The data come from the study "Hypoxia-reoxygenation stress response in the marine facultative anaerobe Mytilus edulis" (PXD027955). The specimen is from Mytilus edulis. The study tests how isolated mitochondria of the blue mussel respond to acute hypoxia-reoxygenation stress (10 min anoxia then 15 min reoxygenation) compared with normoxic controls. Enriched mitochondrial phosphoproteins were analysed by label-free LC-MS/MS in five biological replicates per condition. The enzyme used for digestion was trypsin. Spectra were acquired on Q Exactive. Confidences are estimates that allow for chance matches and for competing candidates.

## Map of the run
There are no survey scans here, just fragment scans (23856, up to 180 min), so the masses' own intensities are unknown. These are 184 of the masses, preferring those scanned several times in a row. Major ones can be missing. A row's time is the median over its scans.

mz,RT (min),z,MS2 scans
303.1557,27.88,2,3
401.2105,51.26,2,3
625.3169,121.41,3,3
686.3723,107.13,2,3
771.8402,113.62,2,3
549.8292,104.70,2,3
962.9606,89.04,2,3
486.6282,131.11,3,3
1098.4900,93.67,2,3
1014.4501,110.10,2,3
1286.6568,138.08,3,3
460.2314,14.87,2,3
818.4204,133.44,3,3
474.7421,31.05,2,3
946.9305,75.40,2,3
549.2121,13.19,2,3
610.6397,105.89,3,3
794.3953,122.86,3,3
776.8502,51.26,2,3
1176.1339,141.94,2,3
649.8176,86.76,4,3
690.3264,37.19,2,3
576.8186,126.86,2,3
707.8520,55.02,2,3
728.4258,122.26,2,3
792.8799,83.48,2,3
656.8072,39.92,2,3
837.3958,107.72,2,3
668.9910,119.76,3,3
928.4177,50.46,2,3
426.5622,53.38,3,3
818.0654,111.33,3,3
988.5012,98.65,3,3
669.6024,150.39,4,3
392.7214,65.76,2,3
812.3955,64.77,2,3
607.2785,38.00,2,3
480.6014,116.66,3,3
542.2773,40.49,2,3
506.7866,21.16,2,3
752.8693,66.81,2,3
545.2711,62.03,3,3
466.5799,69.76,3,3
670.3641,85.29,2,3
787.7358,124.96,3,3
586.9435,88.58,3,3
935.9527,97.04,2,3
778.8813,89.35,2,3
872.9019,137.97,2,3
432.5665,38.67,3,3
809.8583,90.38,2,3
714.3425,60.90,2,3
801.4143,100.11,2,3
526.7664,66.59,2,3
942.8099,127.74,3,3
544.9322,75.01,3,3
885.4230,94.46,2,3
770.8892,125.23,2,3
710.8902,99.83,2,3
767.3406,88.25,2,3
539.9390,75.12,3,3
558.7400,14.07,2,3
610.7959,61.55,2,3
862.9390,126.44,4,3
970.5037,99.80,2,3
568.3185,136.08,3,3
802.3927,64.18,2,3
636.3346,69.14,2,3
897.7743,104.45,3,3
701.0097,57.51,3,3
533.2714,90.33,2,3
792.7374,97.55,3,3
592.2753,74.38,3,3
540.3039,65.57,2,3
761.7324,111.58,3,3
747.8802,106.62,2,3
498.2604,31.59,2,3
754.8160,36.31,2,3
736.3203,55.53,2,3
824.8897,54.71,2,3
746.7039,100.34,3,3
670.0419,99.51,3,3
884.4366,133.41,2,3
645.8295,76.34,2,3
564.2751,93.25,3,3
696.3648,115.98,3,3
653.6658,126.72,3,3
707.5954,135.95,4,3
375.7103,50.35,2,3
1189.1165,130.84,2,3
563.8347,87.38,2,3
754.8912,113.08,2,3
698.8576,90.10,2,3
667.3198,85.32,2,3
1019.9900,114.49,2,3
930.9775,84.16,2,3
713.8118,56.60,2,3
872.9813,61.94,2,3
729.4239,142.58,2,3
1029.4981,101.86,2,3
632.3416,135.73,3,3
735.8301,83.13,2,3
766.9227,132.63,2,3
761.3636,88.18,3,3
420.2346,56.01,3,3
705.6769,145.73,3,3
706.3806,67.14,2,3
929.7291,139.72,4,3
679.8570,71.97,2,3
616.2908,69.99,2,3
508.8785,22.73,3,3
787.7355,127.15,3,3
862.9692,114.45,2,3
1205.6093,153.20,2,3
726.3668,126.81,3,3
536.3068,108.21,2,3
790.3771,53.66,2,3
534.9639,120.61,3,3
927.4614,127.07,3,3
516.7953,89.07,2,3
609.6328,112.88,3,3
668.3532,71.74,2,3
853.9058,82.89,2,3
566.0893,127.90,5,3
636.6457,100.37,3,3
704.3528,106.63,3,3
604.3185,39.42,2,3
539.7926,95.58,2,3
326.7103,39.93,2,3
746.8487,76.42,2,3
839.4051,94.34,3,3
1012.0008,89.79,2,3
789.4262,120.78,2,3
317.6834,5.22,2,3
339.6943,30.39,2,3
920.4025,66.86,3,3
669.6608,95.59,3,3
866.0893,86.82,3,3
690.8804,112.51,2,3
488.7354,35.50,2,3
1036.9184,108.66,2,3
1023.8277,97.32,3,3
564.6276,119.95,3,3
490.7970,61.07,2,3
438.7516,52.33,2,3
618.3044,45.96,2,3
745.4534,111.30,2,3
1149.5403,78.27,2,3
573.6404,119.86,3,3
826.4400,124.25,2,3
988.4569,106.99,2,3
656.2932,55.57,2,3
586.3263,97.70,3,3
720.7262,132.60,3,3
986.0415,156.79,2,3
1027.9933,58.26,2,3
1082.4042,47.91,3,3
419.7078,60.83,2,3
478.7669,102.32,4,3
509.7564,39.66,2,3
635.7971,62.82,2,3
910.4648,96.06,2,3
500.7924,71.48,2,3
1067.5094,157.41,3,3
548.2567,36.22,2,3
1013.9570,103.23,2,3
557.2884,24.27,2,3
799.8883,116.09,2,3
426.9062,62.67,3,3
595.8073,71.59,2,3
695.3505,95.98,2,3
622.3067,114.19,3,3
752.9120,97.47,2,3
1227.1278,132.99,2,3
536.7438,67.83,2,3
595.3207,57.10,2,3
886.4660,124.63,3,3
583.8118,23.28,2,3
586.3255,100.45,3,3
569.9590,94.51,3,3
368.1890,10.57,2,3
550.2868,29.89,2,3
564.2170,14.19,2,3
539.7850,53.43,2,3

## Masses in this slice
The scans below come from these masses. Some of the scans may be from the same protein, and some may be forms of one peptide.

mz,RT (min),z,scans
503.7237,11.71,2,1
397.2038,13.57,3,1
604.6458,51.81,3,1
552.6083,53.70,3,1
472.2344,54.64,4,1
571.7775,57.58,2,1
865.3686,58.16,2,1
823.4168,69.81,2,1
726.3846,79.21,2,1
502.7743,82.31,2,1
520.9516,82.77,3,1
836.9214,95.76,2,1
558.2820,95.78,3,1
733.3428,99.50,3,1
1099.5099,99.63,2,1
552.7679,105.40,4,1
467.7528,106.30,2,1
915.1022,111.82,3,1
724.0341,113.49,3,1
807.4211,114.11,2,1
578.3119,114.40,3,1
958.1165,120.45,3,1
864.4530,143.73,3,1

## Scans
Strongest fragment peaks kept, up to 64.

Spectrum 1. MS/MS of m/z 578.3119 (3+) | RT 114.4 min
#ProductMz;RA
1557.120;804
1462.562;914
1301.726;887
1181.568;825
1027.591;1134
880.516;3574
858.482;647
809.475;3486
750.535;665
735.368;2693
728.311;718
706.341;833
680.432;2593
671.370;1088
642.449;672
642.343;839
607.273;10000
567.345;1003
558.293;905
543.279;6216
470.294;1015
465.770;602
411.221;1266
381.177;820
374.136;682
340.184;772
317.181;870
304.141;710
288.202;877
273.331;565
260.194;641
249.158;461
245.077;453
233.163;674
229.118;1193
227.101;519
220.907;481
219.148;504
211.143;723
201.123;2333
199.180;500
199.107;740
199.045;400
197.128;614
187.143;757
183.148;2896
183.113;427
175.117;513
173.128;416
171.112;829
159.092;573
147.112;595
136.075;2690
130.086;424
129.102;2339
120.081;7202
Match: KIDLPIEAFVPEM[Oxidation]SK (99%)
Peak labels: 120.081 [imm. F] | 129.102 [y1-H2O] | 130.086 [y1-NH3] | 147.112 [y1] | 183.148 [int LP-CO] | 197.128 [int VP] | 199.107 [int PE-CO] | 201.123 [int ID-CO] | 211.143 [int LP] | 227.101 [int PE] | 229.118 [int ID] | 304.141 [y5²⁺] | 317.181 [y3-CH4SO] | 340.184 [b3-NH3] | 374.136 [int PEM[Oxidation]] | 381.177 [y3] | 411.221 [int PIEA] | 470.294 [b4] | 543.279 [y5-CH4SO] | 558.293 [int PIEAF] | 567.345 [b5] | 607.273 [y5] | 642.343 [y6-CH4SO] | 680.432 [b6] | 706.341 [y6] | 809.475 [b7] | 880.516 [b8]

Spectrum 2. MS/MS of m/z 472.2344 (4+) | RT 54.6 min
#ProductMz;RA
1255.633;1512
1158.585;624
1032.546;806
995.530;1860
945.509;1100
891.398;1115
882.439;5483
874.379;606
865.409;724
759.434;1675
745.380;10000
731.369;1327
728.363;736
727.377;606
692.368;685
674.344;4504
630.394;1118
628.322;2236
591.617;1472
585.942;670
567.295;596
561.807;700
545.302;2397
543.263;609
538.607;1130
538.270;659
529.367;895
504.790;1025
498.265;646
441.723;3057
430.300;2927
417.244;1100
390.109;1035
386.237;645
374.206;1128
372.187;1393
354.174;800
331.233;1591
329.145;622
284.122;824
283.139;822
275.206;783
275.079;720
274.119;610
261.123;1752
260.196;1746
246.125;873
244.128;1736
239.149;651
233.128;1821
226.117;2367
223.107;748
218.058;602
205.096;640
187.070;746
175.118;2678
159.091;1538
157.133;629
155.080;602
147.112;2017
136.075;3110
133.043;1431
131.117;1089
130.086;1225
Match: IC[Carbamidomethyl]GGDKPYLHAEQLER (99%)
Peak labels: 133.043 [imm. C(cam)] | 136.075 [imm. Y] | 175.118 [y1] | 218.058 [int C[Carbamidomethyl]G] | 233.128 [int PY-CO] | 244.128 [int DK] | 246.125 [a2] | 261.123 [int PY] | 274.119 [b2] | 275.079 [int C[Carbamidomethyl]GG] | 329.145 [int AEQ] | 374.206 [int PYL] | 390.109 [int C[Carbamidomethyl]GGD] | 417.244 [y3] | 441.723 [y7²⁺] | 498.265 [y8²⁺] | 538.270 [y14³⁺] | 538.607 [y14³⁺ 13C] | 545.302 [y4] | 591.617 [y15³⁺] | 628.322 [y10²⁺] | 674.344 [y5] | 692.368 [y11²⁺] | 727.377 [y6-H2O] | 745.380 [y6] | 865.409 [y7-NH3] | 874.379 [b8-NH3] | 882.439 [y7] | 891.398 [b8] | 995.530 [y8] | 1158.585 [y9] | 1255.633 [y10]

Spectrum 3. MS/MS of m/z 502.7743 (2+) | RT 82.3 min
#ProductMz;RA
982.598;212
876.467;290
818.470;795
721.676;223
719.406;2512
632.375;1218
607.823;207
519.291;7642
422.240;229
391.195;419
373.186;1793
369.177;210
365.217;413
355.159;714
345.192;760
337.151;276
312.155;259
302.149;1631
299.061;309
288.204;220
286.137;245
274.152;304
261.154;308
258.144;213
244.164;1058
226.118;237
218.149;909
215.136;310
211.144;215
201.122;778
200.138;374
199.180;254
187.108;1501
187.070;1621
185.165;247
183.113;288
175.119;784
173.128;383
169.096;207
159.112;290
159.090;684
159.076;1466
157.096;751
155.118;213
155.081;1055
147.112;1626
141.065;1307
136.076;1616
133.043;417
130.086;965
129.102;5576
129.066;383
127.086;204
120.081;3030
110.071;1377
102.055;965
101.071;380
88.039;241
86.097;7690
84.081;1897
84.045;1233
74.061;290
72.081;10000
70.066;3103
Match: ADVSLPGFAK (99%)
Peak labels: 70.066 [imm. P] | 72.081 [imm. V] | 84.081 [imm. K-NH3] | 86.097 [imm. L/I] | 88.039 [imm. D] | 120.081 [imm. F] | 127.086 [int PG-CO] | 129.102 [y1-H2O] | 130.086 [y1-NH3] | 147.112 [y1] | 155.081 [int PG] | 159.076 [a2] | 159.112 [int VS-CO] | 169.096 [int VS-H2O] | 187.070 [b2] | 187.108 [int VS] | 200.138 [y2-H2O] | 201.122 [y2-NH3] | 211.144 [int LP] | 218.149 [y2] | 258.144 [a3] | 286.137 [b3] | 302.149 [int PGF] | 355.159 [b4-H2O] | 365.217 [y3] | 373.186 [int PGFA] | 422.240 [y4] | 519.291 [y5] | 632.375 [y6] | 719.406 [y7] | 818.470 [y8]

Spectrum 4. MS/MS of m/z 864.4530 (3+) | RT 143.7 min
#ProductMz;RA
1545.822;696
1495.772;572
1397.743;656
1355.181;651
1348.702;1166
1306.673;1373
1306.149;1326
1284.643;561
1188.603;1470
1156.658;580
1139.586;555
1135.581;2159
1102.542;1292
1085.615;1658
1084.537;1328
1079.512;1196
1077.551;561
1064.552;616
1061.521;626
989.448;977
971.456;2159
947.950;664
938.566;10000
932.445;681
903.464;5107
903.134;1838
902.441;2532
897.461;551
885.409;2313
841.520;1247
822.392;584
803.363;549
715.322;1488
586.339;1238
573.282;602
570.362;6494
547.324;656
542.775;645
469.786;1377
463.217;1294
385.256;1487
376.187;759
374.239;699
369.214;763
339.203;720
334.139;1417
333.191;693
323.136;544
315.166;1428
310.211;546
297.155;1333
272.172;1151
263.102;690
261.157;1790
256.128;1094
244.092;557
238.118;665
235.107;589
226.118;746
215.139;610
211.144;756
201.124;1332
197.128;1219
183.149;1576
Match: FGGPTNTQVSLFDAAFPGTLPVLNK (90%)
Peak labels: 238.118 [int GPT-H2O] | 256.128 [int GPT] | 261.157 [y2] | 297.155 [int QVS-H2O] | 310.211 [int LPV] | 315.166 [int QVS] | 334.139 [int FDA] | 369.214 [int PGTL] | 374.239 [y3] | 376.187 [int LFD] | 463.217 [int SLFD] | 469.786 [y9²⁺] | 570.362 [y5] | 803.363 [b8] | 841.520 [y8] | 885.409 [b9-NH3] | 902.441 [b9] | 938.566 [y9] | 971.456 [b10-H2O] | 1084.537 [b11-H2O] | 1085.615 [y10] | 1102.542 [b11] | 1156.658 [y11]

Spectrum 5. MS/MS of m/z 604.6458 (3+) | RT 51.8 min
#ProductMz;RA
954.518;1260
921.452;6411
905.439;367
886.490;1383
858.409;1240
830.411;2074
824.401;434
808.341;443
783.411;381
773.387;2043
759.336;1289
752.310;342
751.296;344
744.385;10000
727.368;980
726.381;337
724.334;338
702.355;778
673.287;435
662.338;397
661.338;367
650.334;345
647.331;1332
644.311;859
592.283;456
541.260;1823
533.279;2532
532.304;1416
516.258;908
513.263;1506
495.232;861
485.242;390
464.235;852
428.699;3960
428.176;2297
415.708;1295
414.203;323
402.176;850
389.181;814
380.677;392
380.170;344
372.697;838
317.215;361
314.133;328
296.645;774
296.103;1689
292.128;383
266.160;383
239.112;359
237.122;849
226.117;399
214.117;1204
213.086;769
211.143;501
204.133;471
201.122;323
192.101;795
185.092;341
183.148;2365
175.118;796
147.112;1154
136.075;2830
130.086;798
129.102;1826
Match: YTHKNDVPIPDTNIGK (99%)
Peak labels: 129.102 [y1-H2O] | 130.086 [y1-NH3] | 136.075 [imm. Y] | 147.112 [y1] | 204.133 [y2] | 237.122 [a2] | 314.133 [int PDT] | 317.215 [y3] | 372.697 [y7²⁺] | 380.170 [b6²⁺] | 402.176 [b3] | 428.176 [int PDTN] | 532.304 [y5] | 541.260 [int PDTNI] | 644.311 [b5] | 647.331 [y6] | 726.381 [y7-H2O] | 744.385 [y7] | 759.336 [b6] | 824.401 [b15-H2O²⁺] | 830.411 [a7] | 858.409 [b7] | 954.518 [y9]

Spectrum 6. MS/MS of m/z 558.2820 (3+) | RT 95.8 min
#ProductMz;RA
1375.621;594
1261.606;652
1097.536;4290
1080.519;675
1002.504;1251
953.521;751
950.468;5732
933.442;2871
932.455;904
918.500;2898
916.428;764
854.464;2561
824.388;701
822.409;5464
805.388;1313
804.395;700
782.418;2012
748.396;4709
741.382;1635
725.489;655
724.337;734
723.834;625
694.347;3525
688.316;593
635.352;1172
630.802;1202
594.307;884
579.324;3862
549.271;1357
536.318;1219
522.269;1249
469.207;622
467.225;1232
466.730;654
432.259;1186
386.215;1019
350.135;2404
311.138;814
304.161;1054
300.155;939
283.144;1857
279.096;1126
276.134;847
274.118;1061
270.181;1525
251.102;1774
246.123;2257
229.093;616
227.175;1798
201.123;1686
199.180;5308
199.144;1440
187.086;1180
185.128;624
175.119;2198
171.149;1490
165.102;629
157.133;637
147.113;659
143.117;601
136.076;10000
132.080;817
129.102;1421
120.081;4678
Match: ILADYFQQDFKER (99%)
Peak labels: 120.081 [imm. F] | 136.076 [imm. Y] | 157.133 [int LA-CO] | 175.119 [y1] | 185.128 [int LA] | 199.180 [a2] | 227.175 [b2] | 251.102 [int DY-CO] | 276.134 [int FQ] | 279.096 [int DY] | 283.144 [int YF-CO] | 300.155 [int LAD] | 304.161 [y2] | 311.138 [int YF] | 350.135 [int ADY] | 432.259 [y3] | 466.730 [y7-H2O²⁺] | 467.225 [y7-NH3²⁺] | 549.271 [y8²⁺] | 579.324 [y4] | 630.802 [y9²⁺] | 688.316 [y10²⁺] | 694.347 [y5] | 723.834 [y11²⁺] | 724.337 [y11²⁺ 13C] | 804.395 [y6-H2O] | 805.388 [y6-NH3] | 822.409 [y6] | 932.455 [y7-H2O] | 933.442 [y7-NH3] | 950.468 [y7] | 1080.519 [y8-NH3] | 1097.536 [y8] | 1375.621 [y10]

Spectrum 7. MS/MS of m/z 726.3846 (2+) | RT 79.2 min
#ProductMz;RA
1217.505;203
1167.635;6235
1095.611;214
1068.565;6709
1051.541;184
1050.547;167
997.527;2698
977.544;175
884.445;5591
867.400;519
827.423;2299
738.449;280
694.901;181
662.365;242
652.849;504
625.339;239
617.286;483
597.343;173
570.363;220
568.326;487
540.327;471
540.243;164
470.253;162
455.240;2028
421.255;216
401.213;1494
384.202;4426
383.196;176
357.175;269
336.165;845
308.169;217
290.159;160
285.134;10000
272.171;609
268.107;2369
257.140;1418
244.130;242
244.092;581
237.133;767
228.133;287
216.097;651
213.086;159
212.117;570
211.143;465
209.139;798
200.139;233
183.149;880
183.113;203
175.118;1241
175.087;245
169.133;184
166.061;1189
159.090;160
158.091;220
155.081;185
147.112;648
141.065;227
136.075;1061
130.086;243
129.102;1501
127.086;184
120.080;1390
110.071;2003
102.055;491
Match: FHVAIGPISEPER (99%)
Peak labels: 102.055 [imm. E] | 110.071 [imm. H] | 120.080 [imm. F] | 127.086 [int GP-CO] | 155.081 [int GP] | 158.091 [y1-NH3] | 175.118 [y1] | 183.149 [int PI-CO] | 209.139 [int HV-CO] | 211.143 [int PI] | 237.133 [int HV] | 257.140 [a2] | 285.134 [b2] | 308.169 [int HVA] | 357.175 [y6-NH3²⁺] | 384.202 [b3] | 401.213 [y3] | 421.255 [int HVAI] | 455.240 [b4] | 540.327 [a5] | 568.326 [b5] | 617.286 [y5] | 625.339 [b6] | 652.849 [y12²⁺] | 827.423 [y7] | 884.445 [y8] | 997.527 [y9] | 1050.547 [y10-H2O] | 1051.541 [y10-H2O 13C] | 1068.565 [y10] | 1167.635 [y11]

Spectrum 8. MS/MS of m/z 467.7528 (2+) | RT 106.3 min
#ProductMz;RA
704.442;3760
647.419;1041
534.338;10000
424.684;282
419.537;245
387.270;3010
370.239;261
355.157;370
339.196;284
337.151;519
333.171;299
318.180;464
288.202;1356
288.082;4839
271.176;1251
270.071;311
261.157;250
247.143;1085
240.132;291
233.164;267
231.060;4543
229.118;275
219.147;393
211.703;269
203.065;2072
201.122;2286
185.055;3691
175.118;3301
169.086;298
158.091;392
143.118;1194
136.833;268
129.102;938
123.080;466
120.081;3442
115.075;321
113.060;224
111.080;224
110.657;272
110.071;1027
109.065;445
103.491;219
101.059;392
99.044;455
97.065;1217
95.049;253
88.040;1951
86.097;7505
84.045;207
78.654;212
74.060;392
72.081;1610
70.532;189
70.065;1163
Match: DDGLFVLR (99%)
Peak labels: 72.081 [imm. V] | 86.097 [imm. L/I] | 88.040 [a1] | 120.081 [imm. F] | 158.091 [y1-NH3] | 175.118 [y1] | 203.065 [a2] | 219.147 [int FV-CO] | 231.060 [b2] | 233.164 [int LF-CO] | 247.143 [int FV] | 261.157 [int LF] | 270.071 [b3-H2O] | 271.176 [y2-NH3] | 288.082 [b3] | 288.202 [y2] | 318.180 [int GLF] | 370.239 [y3-NH3] | 387.270 [y3] | 534.338 [y4] | 647.419 [y5] | 704.442 [y6]

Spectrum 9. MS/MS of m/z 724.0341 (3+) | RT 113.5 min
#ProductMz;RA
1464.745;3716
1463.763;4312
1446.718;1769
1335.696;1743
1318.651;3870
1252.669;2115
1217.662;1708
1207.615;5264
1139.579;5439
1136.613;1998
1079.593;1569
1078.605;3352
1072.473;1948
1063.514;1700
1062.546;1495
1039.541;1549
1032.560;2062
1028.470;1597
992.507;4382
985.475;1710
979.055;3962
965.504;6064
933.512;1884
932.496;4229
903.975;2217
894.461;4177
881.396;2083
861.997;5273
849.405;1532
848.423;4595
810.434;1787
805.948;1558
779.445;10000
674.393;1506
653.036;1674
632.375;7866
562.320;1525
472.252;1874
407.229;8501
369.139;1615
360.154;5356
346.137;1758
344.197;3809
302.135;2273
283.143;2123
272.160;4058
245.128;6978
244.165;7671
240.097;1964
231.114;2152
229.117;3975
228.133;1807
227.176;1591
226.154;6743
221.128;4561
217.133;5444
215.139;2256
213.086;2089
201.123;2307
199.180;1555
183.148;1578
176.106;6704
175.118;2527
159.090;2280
Match: FTDPFVQQELADFPKPYK (98%)
Peak labels: 221.128 [a2] | 231.114 [b2-H2O] | 344.197 [int PFV] | 346.137 [b3-H2O] | 360.154 [int DPF] | 407.229 [y3] | 472.252 [int PFVQ] | 632.375 [y5] | 779.445 [y6] | 894.461 [y7] | 903.975 [y15²⁺] | 965.504 [y8] | 1078.605 [y9] | 1207.615 [y10] | 1318.651 [y11-NH3] | 1335.696 [y11] | 1446.718 [y12-NH3] | 1463.763 [y12]

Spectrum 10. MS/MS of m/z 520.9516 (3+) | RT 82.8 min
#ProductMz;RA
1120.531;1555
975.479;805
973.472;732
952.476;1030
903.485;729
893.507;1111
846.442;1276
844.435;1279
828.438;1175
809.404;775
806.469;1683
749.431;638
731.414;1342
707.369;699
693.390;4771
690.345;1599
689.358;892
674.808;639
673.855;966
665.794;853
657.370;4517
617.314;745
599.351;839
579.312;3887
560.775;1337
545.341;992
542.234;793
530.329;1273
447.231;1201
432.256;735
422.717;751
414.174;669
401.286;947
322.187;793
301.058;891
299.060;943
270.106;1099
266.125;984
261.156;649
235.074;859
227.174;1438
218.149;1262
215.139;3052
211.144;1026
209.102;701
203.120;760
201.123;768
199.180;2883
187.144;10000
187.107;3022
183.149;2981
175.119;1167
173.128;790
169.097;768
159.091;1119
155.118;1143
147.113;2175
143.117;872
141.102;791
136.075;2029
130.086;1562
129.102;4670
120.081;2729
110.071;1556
Match: TLLIFEHQPYTAK (99%)
Peak labels: 110.071 [imm. H] | 120.081 [imm. F] | 129.102 [y1-H2O] | 130.086 [y1-NH3] | 136.075 [imm. Y] | 147.113 [y1] | 187.144 [a2] | 199.180 [int LL-CO] | 201.123 [y2-NH3] | 215.139 [b2] | 218.149 [y2] | 227.174 [int LL] | 266.125 [int HQ] | 414.174 [int FEH] | 422.717 [y7²⁺] | 542.234 [int FEHQ] | 560.775 [y9²⁺] | 579.312 [y5] | 617.314 [y10²⁺] | 673.855 [y11²⁺] | 689.358 [y6-H2O] | 690.345 [y6-NH3] | 707.369 [y6] | 844.435 [y7] | 973.472 [y8] | 1120.531 [y9]

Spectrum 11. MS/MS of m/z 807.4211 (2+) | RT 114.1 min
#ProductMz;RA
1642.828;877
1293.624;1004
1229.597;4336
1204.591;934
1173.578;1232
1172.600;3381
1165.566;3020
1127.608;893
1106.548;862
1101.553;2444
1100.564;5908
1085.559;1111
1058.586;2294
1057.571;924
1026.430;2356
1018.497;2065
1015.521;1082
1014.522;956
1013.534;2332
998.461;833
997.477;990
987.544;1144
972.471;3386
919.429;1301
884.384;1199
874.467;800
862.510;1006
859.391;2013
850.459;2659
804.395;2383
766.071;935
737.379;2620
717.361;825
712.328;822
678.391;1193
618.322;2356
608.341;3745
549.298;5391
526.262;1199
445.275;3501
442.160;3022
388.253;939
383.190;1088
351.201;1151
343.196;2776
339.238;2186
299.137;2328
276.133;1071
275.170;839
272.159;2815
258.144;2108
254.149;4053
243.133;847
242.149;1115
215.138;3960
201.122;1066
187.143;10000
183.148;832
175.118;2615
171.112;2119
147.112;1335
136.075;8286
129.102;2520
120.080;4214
Match: LGTIESYIEYGIQK (99%)
Peak labels: 129.102 [y1-H2O] | 136.075 [imm. Y] | 147.112 [y1] | 171.112 [b2] | 254.149 [b3-H2O] | 258.144 [y2-NH3] | 272.159 [b3] | 275.170 [y2] | 388.253 [y3] | 445.275 [y4] | 608.341 [y5] | 737.379 [y6] | 850.459 [y7] | 1013.534 [y8] | 1100.564 [y9] | 1229.597 [y10]

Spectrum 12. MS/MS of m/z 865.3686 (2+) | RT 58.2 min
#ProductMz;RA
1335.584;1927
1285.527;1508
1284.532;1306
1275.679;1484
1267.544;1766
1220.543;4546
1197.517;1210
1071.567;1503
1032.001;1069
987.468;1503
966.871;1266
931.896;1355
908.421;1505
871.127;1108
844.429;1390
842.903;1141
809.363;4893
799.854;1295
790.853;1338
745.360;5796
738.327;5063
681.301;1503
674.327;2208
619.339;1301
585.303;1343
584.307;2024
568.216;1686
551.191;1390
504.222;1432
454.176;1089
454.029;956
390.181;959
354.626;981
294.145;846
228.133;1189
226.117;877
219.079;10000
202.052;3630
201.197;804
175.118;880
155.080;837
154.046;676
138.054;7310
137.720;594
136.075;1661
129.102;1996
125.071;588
Match: AM[Oxidation]LNSC[Carbamidomethyl]EVAGLNC[Carbamidomethyl]M[Oxidation]K (99%)
Peak labels: 129.102 [y1-H2O] | 155.080 [b2-CH4SO] | 219.079 [b2] | 228.133 [int VAG] | 294.145 [y2] | 390.181 [y3-CH4SO] | 454.176 [y3] | 504.222 [y4-CH4SO] | 551.191 [y4-NH3] | 568.216 [y4] | 674.327 [y6-CH4SO] | 681.301 [y5] | 738.327 [y6] | 745.360 [y7-CH4SO] | 809.363 [y7] | 844.429 [y8-CH4SO] | 908.421 [y8] | 1197.517 [y10] | 1284.532 [y11] | 1285.527 [y11 13C]

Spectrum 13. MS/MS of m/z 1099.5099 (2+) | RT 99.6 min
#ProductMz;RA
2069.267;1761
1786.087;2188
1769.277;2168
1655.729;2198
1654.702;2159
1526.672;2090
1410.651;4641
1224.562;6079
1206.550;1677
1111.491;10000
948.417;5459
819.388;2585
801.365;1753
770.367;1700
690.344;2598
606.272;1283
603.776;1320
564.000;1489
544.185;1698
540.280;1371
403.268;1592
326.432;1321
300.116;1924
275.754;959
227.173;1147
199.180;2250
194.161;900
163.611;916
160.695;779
Match: LLSETEDWLYEEGDDQKK (99%)
Peak labels: 199.180 [a2] | 227.173 [b2] | 403.268 [y3] | 603.776 [y10-H2O²⁺] | 690.344 [y6] | 770.367 [b7-H2O] | 801.365 [y7-H2O] | 819.388 [y7] | 948.417 [y8] | 1111.491 [y9] | 1206.550 [y10-H2O] | 1224.562 [y10] | 1410.651 [y11] | 1654.702 [y13]

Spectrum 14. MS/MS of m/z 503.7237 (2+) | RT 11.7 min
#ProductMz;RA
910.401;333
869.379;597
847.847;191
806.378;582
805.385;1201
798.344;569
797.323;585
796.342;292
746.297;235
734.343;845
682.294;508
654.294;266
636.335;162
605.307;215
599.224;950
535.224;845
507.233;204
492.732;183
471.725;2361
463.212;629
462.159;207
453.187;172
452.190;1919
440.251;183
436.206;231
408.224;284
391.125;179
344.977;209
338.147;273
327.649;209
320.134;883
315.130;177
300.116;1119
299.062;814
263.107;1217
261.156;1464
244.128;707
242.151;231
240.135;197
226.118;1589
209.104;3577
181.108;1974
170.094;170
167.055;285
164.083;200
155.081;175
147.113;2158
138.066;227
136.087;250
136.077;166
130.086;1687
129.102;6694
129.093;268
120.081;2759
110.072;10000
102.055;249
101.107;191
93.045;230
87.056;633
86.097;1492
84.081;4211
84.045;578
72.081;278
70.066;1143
Match: HAENM[Oxidation]FNK (99%)
Peak labels: 84.045 [imm. E-H2O] | 84.081 [imm. K-NH3] | 87.056 [imm. N] | 101.107 [imm. K] | 102.055 [imm. E] | 110.072 [imm. H] | 120.081 [imm. F] | 129.102 [y1-H2O] | 130.086 [y1-NH3] | 147.113 [y1] | 181.108 [a2] | 209.104 [b2] | 244.128 [y2-NH3] | 261.156 [y2] | 300.116 [b5²⁺] | 315.130 [int AEN] | 320.134 [b3-H2O] | 338.147 [b3] | 391.125 [int ENM[Oxidation]] | 408.224 [y3] | 452.190 [b4] | 471.725 [precursor-CH4SO²⁺] | 535.224 [b5-CH4SO] | 599.224 [b5] | 605.307 [y5-CH4SO] | 682.294 [b6-CH4SO] | 734.343 [y6-CH4SO] | 746.297 [b6] | 796.342 [b7-CH4SO] | 798.344 [y6] | 805.385 [y7-CH4SO] | 869.379 [y7]

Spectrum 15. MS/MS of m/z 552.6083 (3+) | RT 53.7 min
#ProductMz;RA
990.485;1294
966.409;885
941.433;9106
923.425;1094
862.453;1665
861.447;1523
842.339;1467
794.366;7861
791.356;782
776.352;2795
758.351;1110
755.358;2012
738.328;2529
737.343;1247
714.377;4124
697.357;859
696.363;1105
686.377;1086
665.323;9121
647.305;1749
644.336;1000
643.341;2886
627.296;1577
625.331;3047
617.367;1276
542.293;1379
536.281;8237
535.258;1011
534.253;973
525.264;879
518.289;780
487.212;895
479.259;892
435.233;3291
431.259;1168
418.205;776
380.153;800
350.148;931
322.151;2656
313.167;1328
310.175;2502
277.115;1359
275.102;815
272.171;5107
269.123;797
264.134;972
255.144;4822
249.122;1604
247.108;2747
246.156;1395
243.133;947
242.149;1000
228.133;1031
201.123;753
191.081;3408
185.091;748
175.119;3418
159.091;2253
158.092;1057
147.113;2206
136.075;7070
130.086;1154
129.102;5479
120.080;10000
Match: KVEGQTAFEETYPR via the M+1 peak (99%)
Peak labels: 120.080 [imm. F] | 136.075 [imm. Y] | 158.092 [y1-NH3] | 175.119 [y1] | 249.122 [int FE-CO] | 255.144 [y2-NH3] | 272.171 [y2] | 277.115 [int FE] | 313.167 [b6-H2O²⁺] | 418.205 [y3-NH3] | 435.233 [y3] | 525.264 [b5-NH3] | 536.281 [y4] | 542.293 [b5] | 625.331 [b6-H2O] | 643.341 [b6] | 665.323 [y5] | 686.377 [a7] | 696.363 [b7-H2O] | 714.377 [b7] | 776.352 [y6-H2O] | 794.366 [y6] | 861.447 [b8] | 862.453 [b8 13C] | 923.425 [y7-H2O] | 941.433 [y7] | 990.485 [b9]

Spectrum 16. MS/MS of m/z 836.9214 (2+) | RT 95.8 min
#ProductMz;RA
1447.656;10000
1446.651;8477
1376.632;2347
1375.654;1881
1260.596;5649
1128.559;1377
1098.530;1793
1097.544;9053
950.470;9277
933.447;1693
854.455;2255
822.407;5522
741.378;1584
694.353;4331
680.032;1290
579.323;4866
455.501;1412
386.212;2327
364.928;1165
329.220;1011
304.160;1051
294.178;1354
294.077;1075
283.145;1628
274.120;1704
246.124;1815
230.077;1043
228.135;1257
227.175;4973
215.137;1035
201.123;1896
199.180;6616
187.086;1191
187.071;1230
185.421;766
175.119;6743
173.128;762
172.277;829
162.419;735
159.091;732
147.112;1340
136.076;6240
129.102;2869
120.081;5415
Same neutral mass as scan 6, at another charge and at about the same time. Recurring here: that scan's b2, y1, y2, y4, y5, y6, y7 and y8.
Match: ILADYFQQDFKER (99%)
Peak labels: 120.081 [imm. F] | 136.076 [imm. Y] | 175.119 [y1] | 187.071 [int AD] | 199.180 [a2] | 227.175 [b2] | 304.160 [y2] | 579.323 [y4] | 694.353 [y5] | 822.407 [y6] | 933.447 [y7-NH3] | 950.470 [y7] | 1097.544 [y8] | 1260.596 [y9] | 1446.651 [y11] | 1447.656 [y11 13C]

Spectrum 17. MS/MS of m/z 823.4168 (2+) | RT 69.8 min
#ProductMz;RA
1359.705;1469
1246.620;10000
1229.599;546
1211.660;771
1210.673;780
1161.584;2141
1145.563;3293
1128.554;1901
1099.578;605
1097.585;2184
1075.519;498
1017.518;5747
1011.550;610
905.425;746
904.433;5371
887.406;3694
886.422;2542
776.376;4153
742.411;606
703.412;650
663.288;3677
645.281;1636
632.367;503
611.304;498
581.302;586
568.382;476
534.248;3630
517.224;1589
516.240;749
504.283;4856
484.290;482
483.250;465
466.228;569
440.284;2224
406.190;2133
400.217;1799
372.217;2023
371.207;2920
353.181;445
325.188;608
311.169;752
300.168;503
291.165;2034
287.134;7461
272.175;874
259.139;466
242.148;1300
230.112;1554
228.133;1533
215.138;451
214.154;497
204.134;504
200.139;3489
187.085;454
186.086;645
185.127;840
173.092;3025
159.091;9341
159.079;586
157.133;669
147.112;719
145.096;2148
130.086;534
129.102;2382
Match: TANITQIQLEQDSGK (90%)
Peak labels: 129.102 [y1-H2O] | 130.086 [y1-NH3] | 145.096 [a2] | 147.112 [y1] | 173.092 [b2] | 186.086 [int AN] | 200.139 [int NI-CO] | 204.134 [y2] | 214.154 [int QI-CO] | 215.138 [int IT] | 228.133 [int NI] | 230.112 [int TQ] | 242.148 [int QI] | 259.139 [a3] | 287.134 [b3] | 291.165 [y3] | 400.217 [b4] | 406.190 [y4] | 483.250 [b5-H2O] | 516.240 [y5-H2O] | 517.224 [y5-NH3] | 534.248 [y5] | 645.281 [y6-H2O] | 663.288 [y6] | 742.411 [b7] | 776.376 [y7] | 886.422 [y8-H2O] | 887.406 [y8-NH3] | 904.433 [y8] | 1017.518 [y9] | 1128.554 [y10-NH3] | 1229.599 [y11-NH3] | 1246.620 [y11] | 1359.705 [y12]

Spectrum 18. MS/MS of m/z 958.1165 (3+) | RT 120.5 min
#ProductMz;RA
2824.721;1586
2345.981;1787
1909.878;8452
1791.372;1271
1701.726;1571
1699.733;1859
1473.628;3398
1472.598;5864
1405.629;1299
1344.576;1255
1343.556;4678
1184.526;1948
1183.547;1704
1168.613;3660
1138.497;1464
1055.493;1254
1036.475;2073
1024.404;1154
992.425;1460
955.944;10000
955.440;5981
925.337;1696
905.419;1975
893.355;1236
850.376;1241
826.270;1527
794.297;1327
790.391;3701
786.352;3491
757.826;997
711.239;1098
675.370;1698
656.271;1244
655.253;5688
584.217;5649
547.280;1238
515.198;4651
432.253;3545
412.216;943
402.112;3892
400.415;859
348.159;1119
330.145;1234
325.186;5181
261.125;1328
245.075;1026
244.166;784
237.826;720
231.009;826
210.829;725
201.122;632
Match: LM[Oxidation]SANTQSIPINIEC[Carbamidomethyl]FMDDKDVTGR via the M+1 peak (95%)
Peak labels: 261.125 [b2] | 325.186 [int PIN] | 330.145 [b3-H2O] | 348.159 [b3] | 432.253 [y4] | 547.280 [y5] | 675.370 [y6] | 790.391 [y7] | 850.376 [y14²⁺] | 905.419 [y8] | 955.440 [y16²⁺] | 955.944 [y16²⁺ 13C] | 1036.475 [y9] | 1055.493 [y18²⁺] | 1183.547 [y10] | 1343.556 [y11] | 1472.598 [y12] | 1699.733 [y14] | 1909.878 [y16]

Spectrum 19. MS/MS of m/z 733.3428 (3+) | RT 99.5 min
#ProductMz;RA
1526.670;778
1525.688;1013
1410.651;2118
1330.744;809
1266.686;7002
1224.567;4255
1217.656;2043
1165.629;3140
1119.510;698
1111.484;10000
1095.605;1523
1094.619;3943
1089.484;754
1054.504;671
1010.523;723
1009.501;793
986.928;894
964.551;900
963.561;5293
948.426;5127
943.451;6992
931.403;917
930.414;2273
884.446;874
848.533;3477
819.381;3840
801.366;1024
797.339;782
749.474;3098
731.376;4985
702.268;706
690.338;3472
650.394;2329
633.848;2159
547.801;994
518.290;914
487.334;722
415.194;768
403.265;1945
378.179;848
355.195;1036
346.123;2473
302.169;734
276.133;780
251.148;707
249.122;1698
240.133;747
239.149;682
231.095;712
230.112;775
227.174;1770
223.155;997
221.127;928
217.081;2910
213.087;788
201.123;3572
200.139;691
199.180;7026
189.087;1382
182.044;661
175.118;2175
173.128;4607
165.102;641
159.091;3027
Same neutral mass as scan 13, at another charge and at about the same time. Shared peaks include that scan's b2, y3, y6, y7, y8, y9, y10 and y11.
Match: LLSETEDWLYEEGDDQKK (99%)
Peak labels: 159.091 [imm. W] | 199.180 [a2] | 227.174 [b2] | 346.123 [int TED] | 403.265 [y3] | 415.194 [int DWL] | 518.290 [y4] | 690.338 [y6] | 801.366 [y7-H2O] | 819.381 [y7] | 930.414 [y8-H2O] | 931.403 [y8-NH3] | 948.426 [y8] | 1111.484 [y9] | 1224.567 [y10] | 1410.651 [y11] | 1525.688 [y12]

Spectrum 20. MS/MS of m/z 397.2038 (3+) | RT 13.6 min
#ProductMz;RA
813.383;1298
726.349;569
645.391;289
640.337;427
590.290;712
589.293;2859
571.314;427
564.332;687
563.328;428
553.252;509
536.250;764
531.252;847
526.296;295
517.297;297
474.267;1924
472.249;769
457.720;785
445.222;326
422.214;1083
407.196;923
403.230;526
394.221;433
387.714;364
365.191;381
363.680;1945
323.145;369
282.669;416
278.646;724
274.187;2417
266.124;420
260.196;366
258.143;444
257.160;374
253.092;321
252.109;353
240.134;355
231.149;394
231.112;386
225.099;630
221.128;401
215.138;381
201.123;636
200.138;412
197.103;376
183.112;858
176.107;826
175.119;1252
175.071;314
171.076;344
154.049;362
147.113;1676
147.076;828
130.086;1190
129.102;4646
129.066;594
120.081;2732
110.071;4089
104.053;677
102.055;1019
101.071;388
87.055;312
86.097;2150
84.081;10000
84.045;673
Match: KFTSHDAEVR (99%)
Peak labels: 84.045 [imm. E-H2O] | 84.081 [imm. K-NH3] | 102.055 [imm. E] | 110.071 [imm. H] | 120.081 [imm. F] | 175.119 [y1] | 257.160 [y2-NH3] | 274.187 [y2] | 363.680 [y6²⁺] | 403.230 [y3] | 407.196 [y7²⁺] | 457.720 [y8²⁺] | 474.267 [y4] | 531.252 [y9²⁺] | 589.293 [y5] | 726.349 [y6] | 813.383 [y7]

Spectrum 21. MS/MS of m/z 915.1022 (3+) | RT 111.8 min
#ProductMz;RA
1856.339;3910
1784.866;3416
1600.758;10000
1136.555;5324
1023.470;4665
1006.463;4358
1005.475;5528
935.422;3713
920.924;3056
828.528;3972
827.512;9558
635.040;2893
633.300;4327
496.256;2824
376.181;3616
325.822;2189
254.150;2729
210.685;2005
Match: REDLTYTGSLVSYDHMIQWANDK via the M+1 peak (90%)
Peak labels: 376.181 [y3] | 496.256 [b4-H2O] | 633.300 [y5] | 1005.475 [y8] | 1023.470 [b9] | 1136.555 [b10] | 1600.758 [b14]

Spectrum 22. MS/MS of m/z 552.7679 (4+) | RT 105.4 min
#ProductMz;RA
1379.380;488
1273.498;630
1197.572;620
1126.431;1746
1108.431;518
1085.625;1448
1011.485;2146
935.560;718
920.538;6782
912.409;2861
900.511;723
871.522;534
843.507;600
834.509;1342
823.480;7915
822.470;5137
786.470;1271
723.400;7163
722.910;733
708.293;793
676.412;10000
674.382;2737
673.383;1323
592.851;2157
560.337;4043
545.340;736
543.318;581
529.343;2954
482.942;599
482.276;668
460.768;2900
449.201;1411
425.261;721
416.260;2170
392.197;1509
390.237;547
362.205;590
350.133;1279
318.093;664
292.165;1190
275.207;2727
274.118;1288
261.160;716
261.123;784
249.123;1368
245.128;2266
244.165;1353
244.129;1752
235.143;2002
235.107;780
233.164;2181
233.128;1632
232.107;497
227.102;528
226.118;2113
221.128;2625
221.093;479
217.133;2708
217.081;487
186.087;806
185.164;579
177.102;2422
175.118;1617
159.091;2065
Match: YKWDDTDSDFIVYGLDKK (99%)
Peak labels: 159.091 [imm. W] | 275.207 [y2] | 292.165 [b2] | 318.093 [int DSD] | 350.133 [int SDF] | 362.205 [y6²⁺] | 390.237 [y3] | 449.201 [int YGLD] | 543.318 [y5-NH3] | 560.337 [y5] | 708.293 [b5] | 723.400 [y6] | 822.470 [y7] | 935.560 [y8] | 1126.431 [b9] | 1273.498 [b10]

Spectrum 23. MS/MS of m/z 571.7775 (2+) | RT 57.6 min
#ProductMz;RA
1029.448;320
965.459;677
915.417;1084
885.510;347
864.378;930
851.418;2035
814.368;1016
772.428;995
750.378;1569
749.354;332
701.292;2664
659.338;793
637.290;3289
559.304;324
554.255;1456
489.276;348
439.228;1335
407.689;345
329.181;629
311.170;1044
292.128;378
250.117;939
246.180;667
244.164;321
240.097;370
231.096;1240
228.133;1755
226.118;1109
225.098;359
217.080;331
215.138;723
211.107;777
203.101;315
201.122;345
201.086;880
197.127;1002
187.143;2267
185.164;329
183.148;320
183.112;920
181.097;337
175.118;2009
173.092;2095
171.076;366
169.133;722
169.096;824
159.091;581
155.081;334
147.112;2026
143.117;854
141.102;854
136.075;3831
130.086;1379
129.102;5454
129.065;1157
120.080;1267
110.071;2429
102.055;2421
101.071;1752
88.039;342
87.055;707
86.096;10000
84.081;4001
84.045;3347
Match: LNTIM[Oxidation]DYTR (99%)
Peak labels: 86.096 [imm. L/I] | 87.055 [imm. N] | 88.039 [imm. D] | 136.075 [imm. Y] | 175.118 [y1] | 211.107 [b2-NH3] | 228.133 [b2] | 311.170 [b3-H2O] | 329.181 [b3] | 407.689 [y6²⁺] | 439.228 [y3] | 554.255 [y4] | 637.290 [y5-CH4SO] | 701.292 [y5] | 750.378 [y6-CH4SO] | 814.368 [y6] | 851.418 [y7-CH4SO] | 915.417 [y7] | 965.459 [y8-CH4SO] | 1029.448 [y8]

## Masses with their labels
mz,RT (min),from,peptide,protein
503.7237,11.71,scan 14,HAENM[Oxidation]FNK,DNAJC11 (A0A8S3TCL9)
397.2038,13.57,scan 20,KFTSHDAEVR,DNAJC11 (A0A8S3TCL9)
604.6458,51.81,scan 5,YTHKNDVPIPDTNIGK,HSPA4 (A0A8S3UTD7)
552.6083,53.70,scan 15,KVEGQTAFEETYPR via the M+1 peak,Protein SSUH2 homolog (A0A8S3QBH7)
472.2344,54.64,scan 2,IC[Carbamidomethyl]GGDKPYLHAEQLER,ATL (A0A8S3PUR0)
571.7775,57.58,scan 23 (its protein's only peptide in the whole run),LNTIM[Oxidation]DYTR,ABC-type glutathione-S-conjugate transporter (A0A8S3UJ88) (rests on one peptide)
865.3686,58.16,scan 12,AM[Oxidation]LNSC[Carbamidomethyl]EVAGLNC[Carbamidomethyl]M[Oxidation]K,HSPA4 (A0A8S3UTD7)
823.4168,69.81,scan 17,TANITQIQLEQDSGK,"Glutamyl-tRNA(Gln) amidotransferase subunit B, mitochondrial (A0A8S3UUA2)"
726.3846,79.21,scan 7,FHVAIGPISEPER,Thioredoxin domain-containing protein (A0A8S3T177)
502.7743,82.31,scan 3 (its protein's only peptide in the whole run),ADVSLPGFAK,Ferritin (A0A8S3RBE3) (rests on one peptide)
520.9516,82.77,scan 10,TLLIFEHQPYTAK,DNAJC11 (A0A8S3TCL9)
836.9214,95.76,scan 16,ILADYFQQDFKER,HSPA4 (A0A8S3UTD7)
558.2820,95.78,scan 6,ILADYFQQDFKER,HSPA4 (A0A8S3UTD7)
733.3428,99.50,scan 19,LLSETEDWLYEEGDDQKK,HSPA4 (A0A8S3UTD7)
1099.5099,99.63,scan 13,LLSETEDWLYEEGDDQKK,HSPA4 (A0A8S3UTD7)
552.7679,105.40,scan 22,YKWDDTDSDFIVYGLDKK,Protein SSUH2 homolog (A0A8S3QBH7)
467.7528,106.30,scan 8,DDGLFVLR,inx
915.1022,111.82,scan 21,REDLTYTGSLVSYDHMIQWANDK via the M+1 peak,Thioredoxin domain-containing protein (A0A8S3T177)
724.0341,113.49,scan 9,FTDPFVQQELADFPKPYK,a variant or close relative of HSPA4 (A0A8S3UTD7)
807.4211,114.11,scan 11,LGTIESYIEYGIQK,DNAJC11 (A0A8S3TCL9)
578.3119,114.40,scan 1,KIDLPIEAFVPEM[Oxidation]SK,HSPA4 (A0A8S3UTD7)
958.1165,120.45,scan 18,LM[Oxidation]SANTQSIPINIEC[Carbamidomethyl]FMDDKDVTGR via the M+1 peak,HSPA4 (A0A8S3UTD7)
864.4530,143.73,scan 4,FGGPTNTQVSLFDAAFPGTLPVLNK,"Glutamyl-tRNA(Gln) amidotransferase subunit B, mitochondrial (A0A8S3UUA2)"

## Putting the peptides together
- Scans 1, 5, 6, 9, 12, 13, 16, 18 and 19: 7 peptides of HSPA4 (MEDL_61078, A0A8S3UTD7) or of its close relatives.
- Scans 4 and 17: 2 peptides of Glutamyl-tRNA(Gln) amidotransferase subunit B, mitochondrial (MEDL_56748, A0A8S3UUA2). These scans cover residues 63-87 and 153-167 of its 515 residues.
- Scans 7 and 21: 2 peptides of Thioredoxin domain-containing protein (MEDL_37520, A0A8S3T177). These scans cover residues 210-222 and 237-259 of its 447 residues.
- Scans 10, 11, 14 and 20: 4 peptides of DNAJC11 (MEDL_44053, A0A8S3TCL9). These scans cover residues 54-61, 275-287, 310-319 and 324-337 of its 542 residues.
- Scans 15 and 22: 2 peptides of Protein SSUH2 homolog (MEDL_7578, A0A8S3QBH7). These scans cover residues 272-285 and 332-349 of its 366 residues.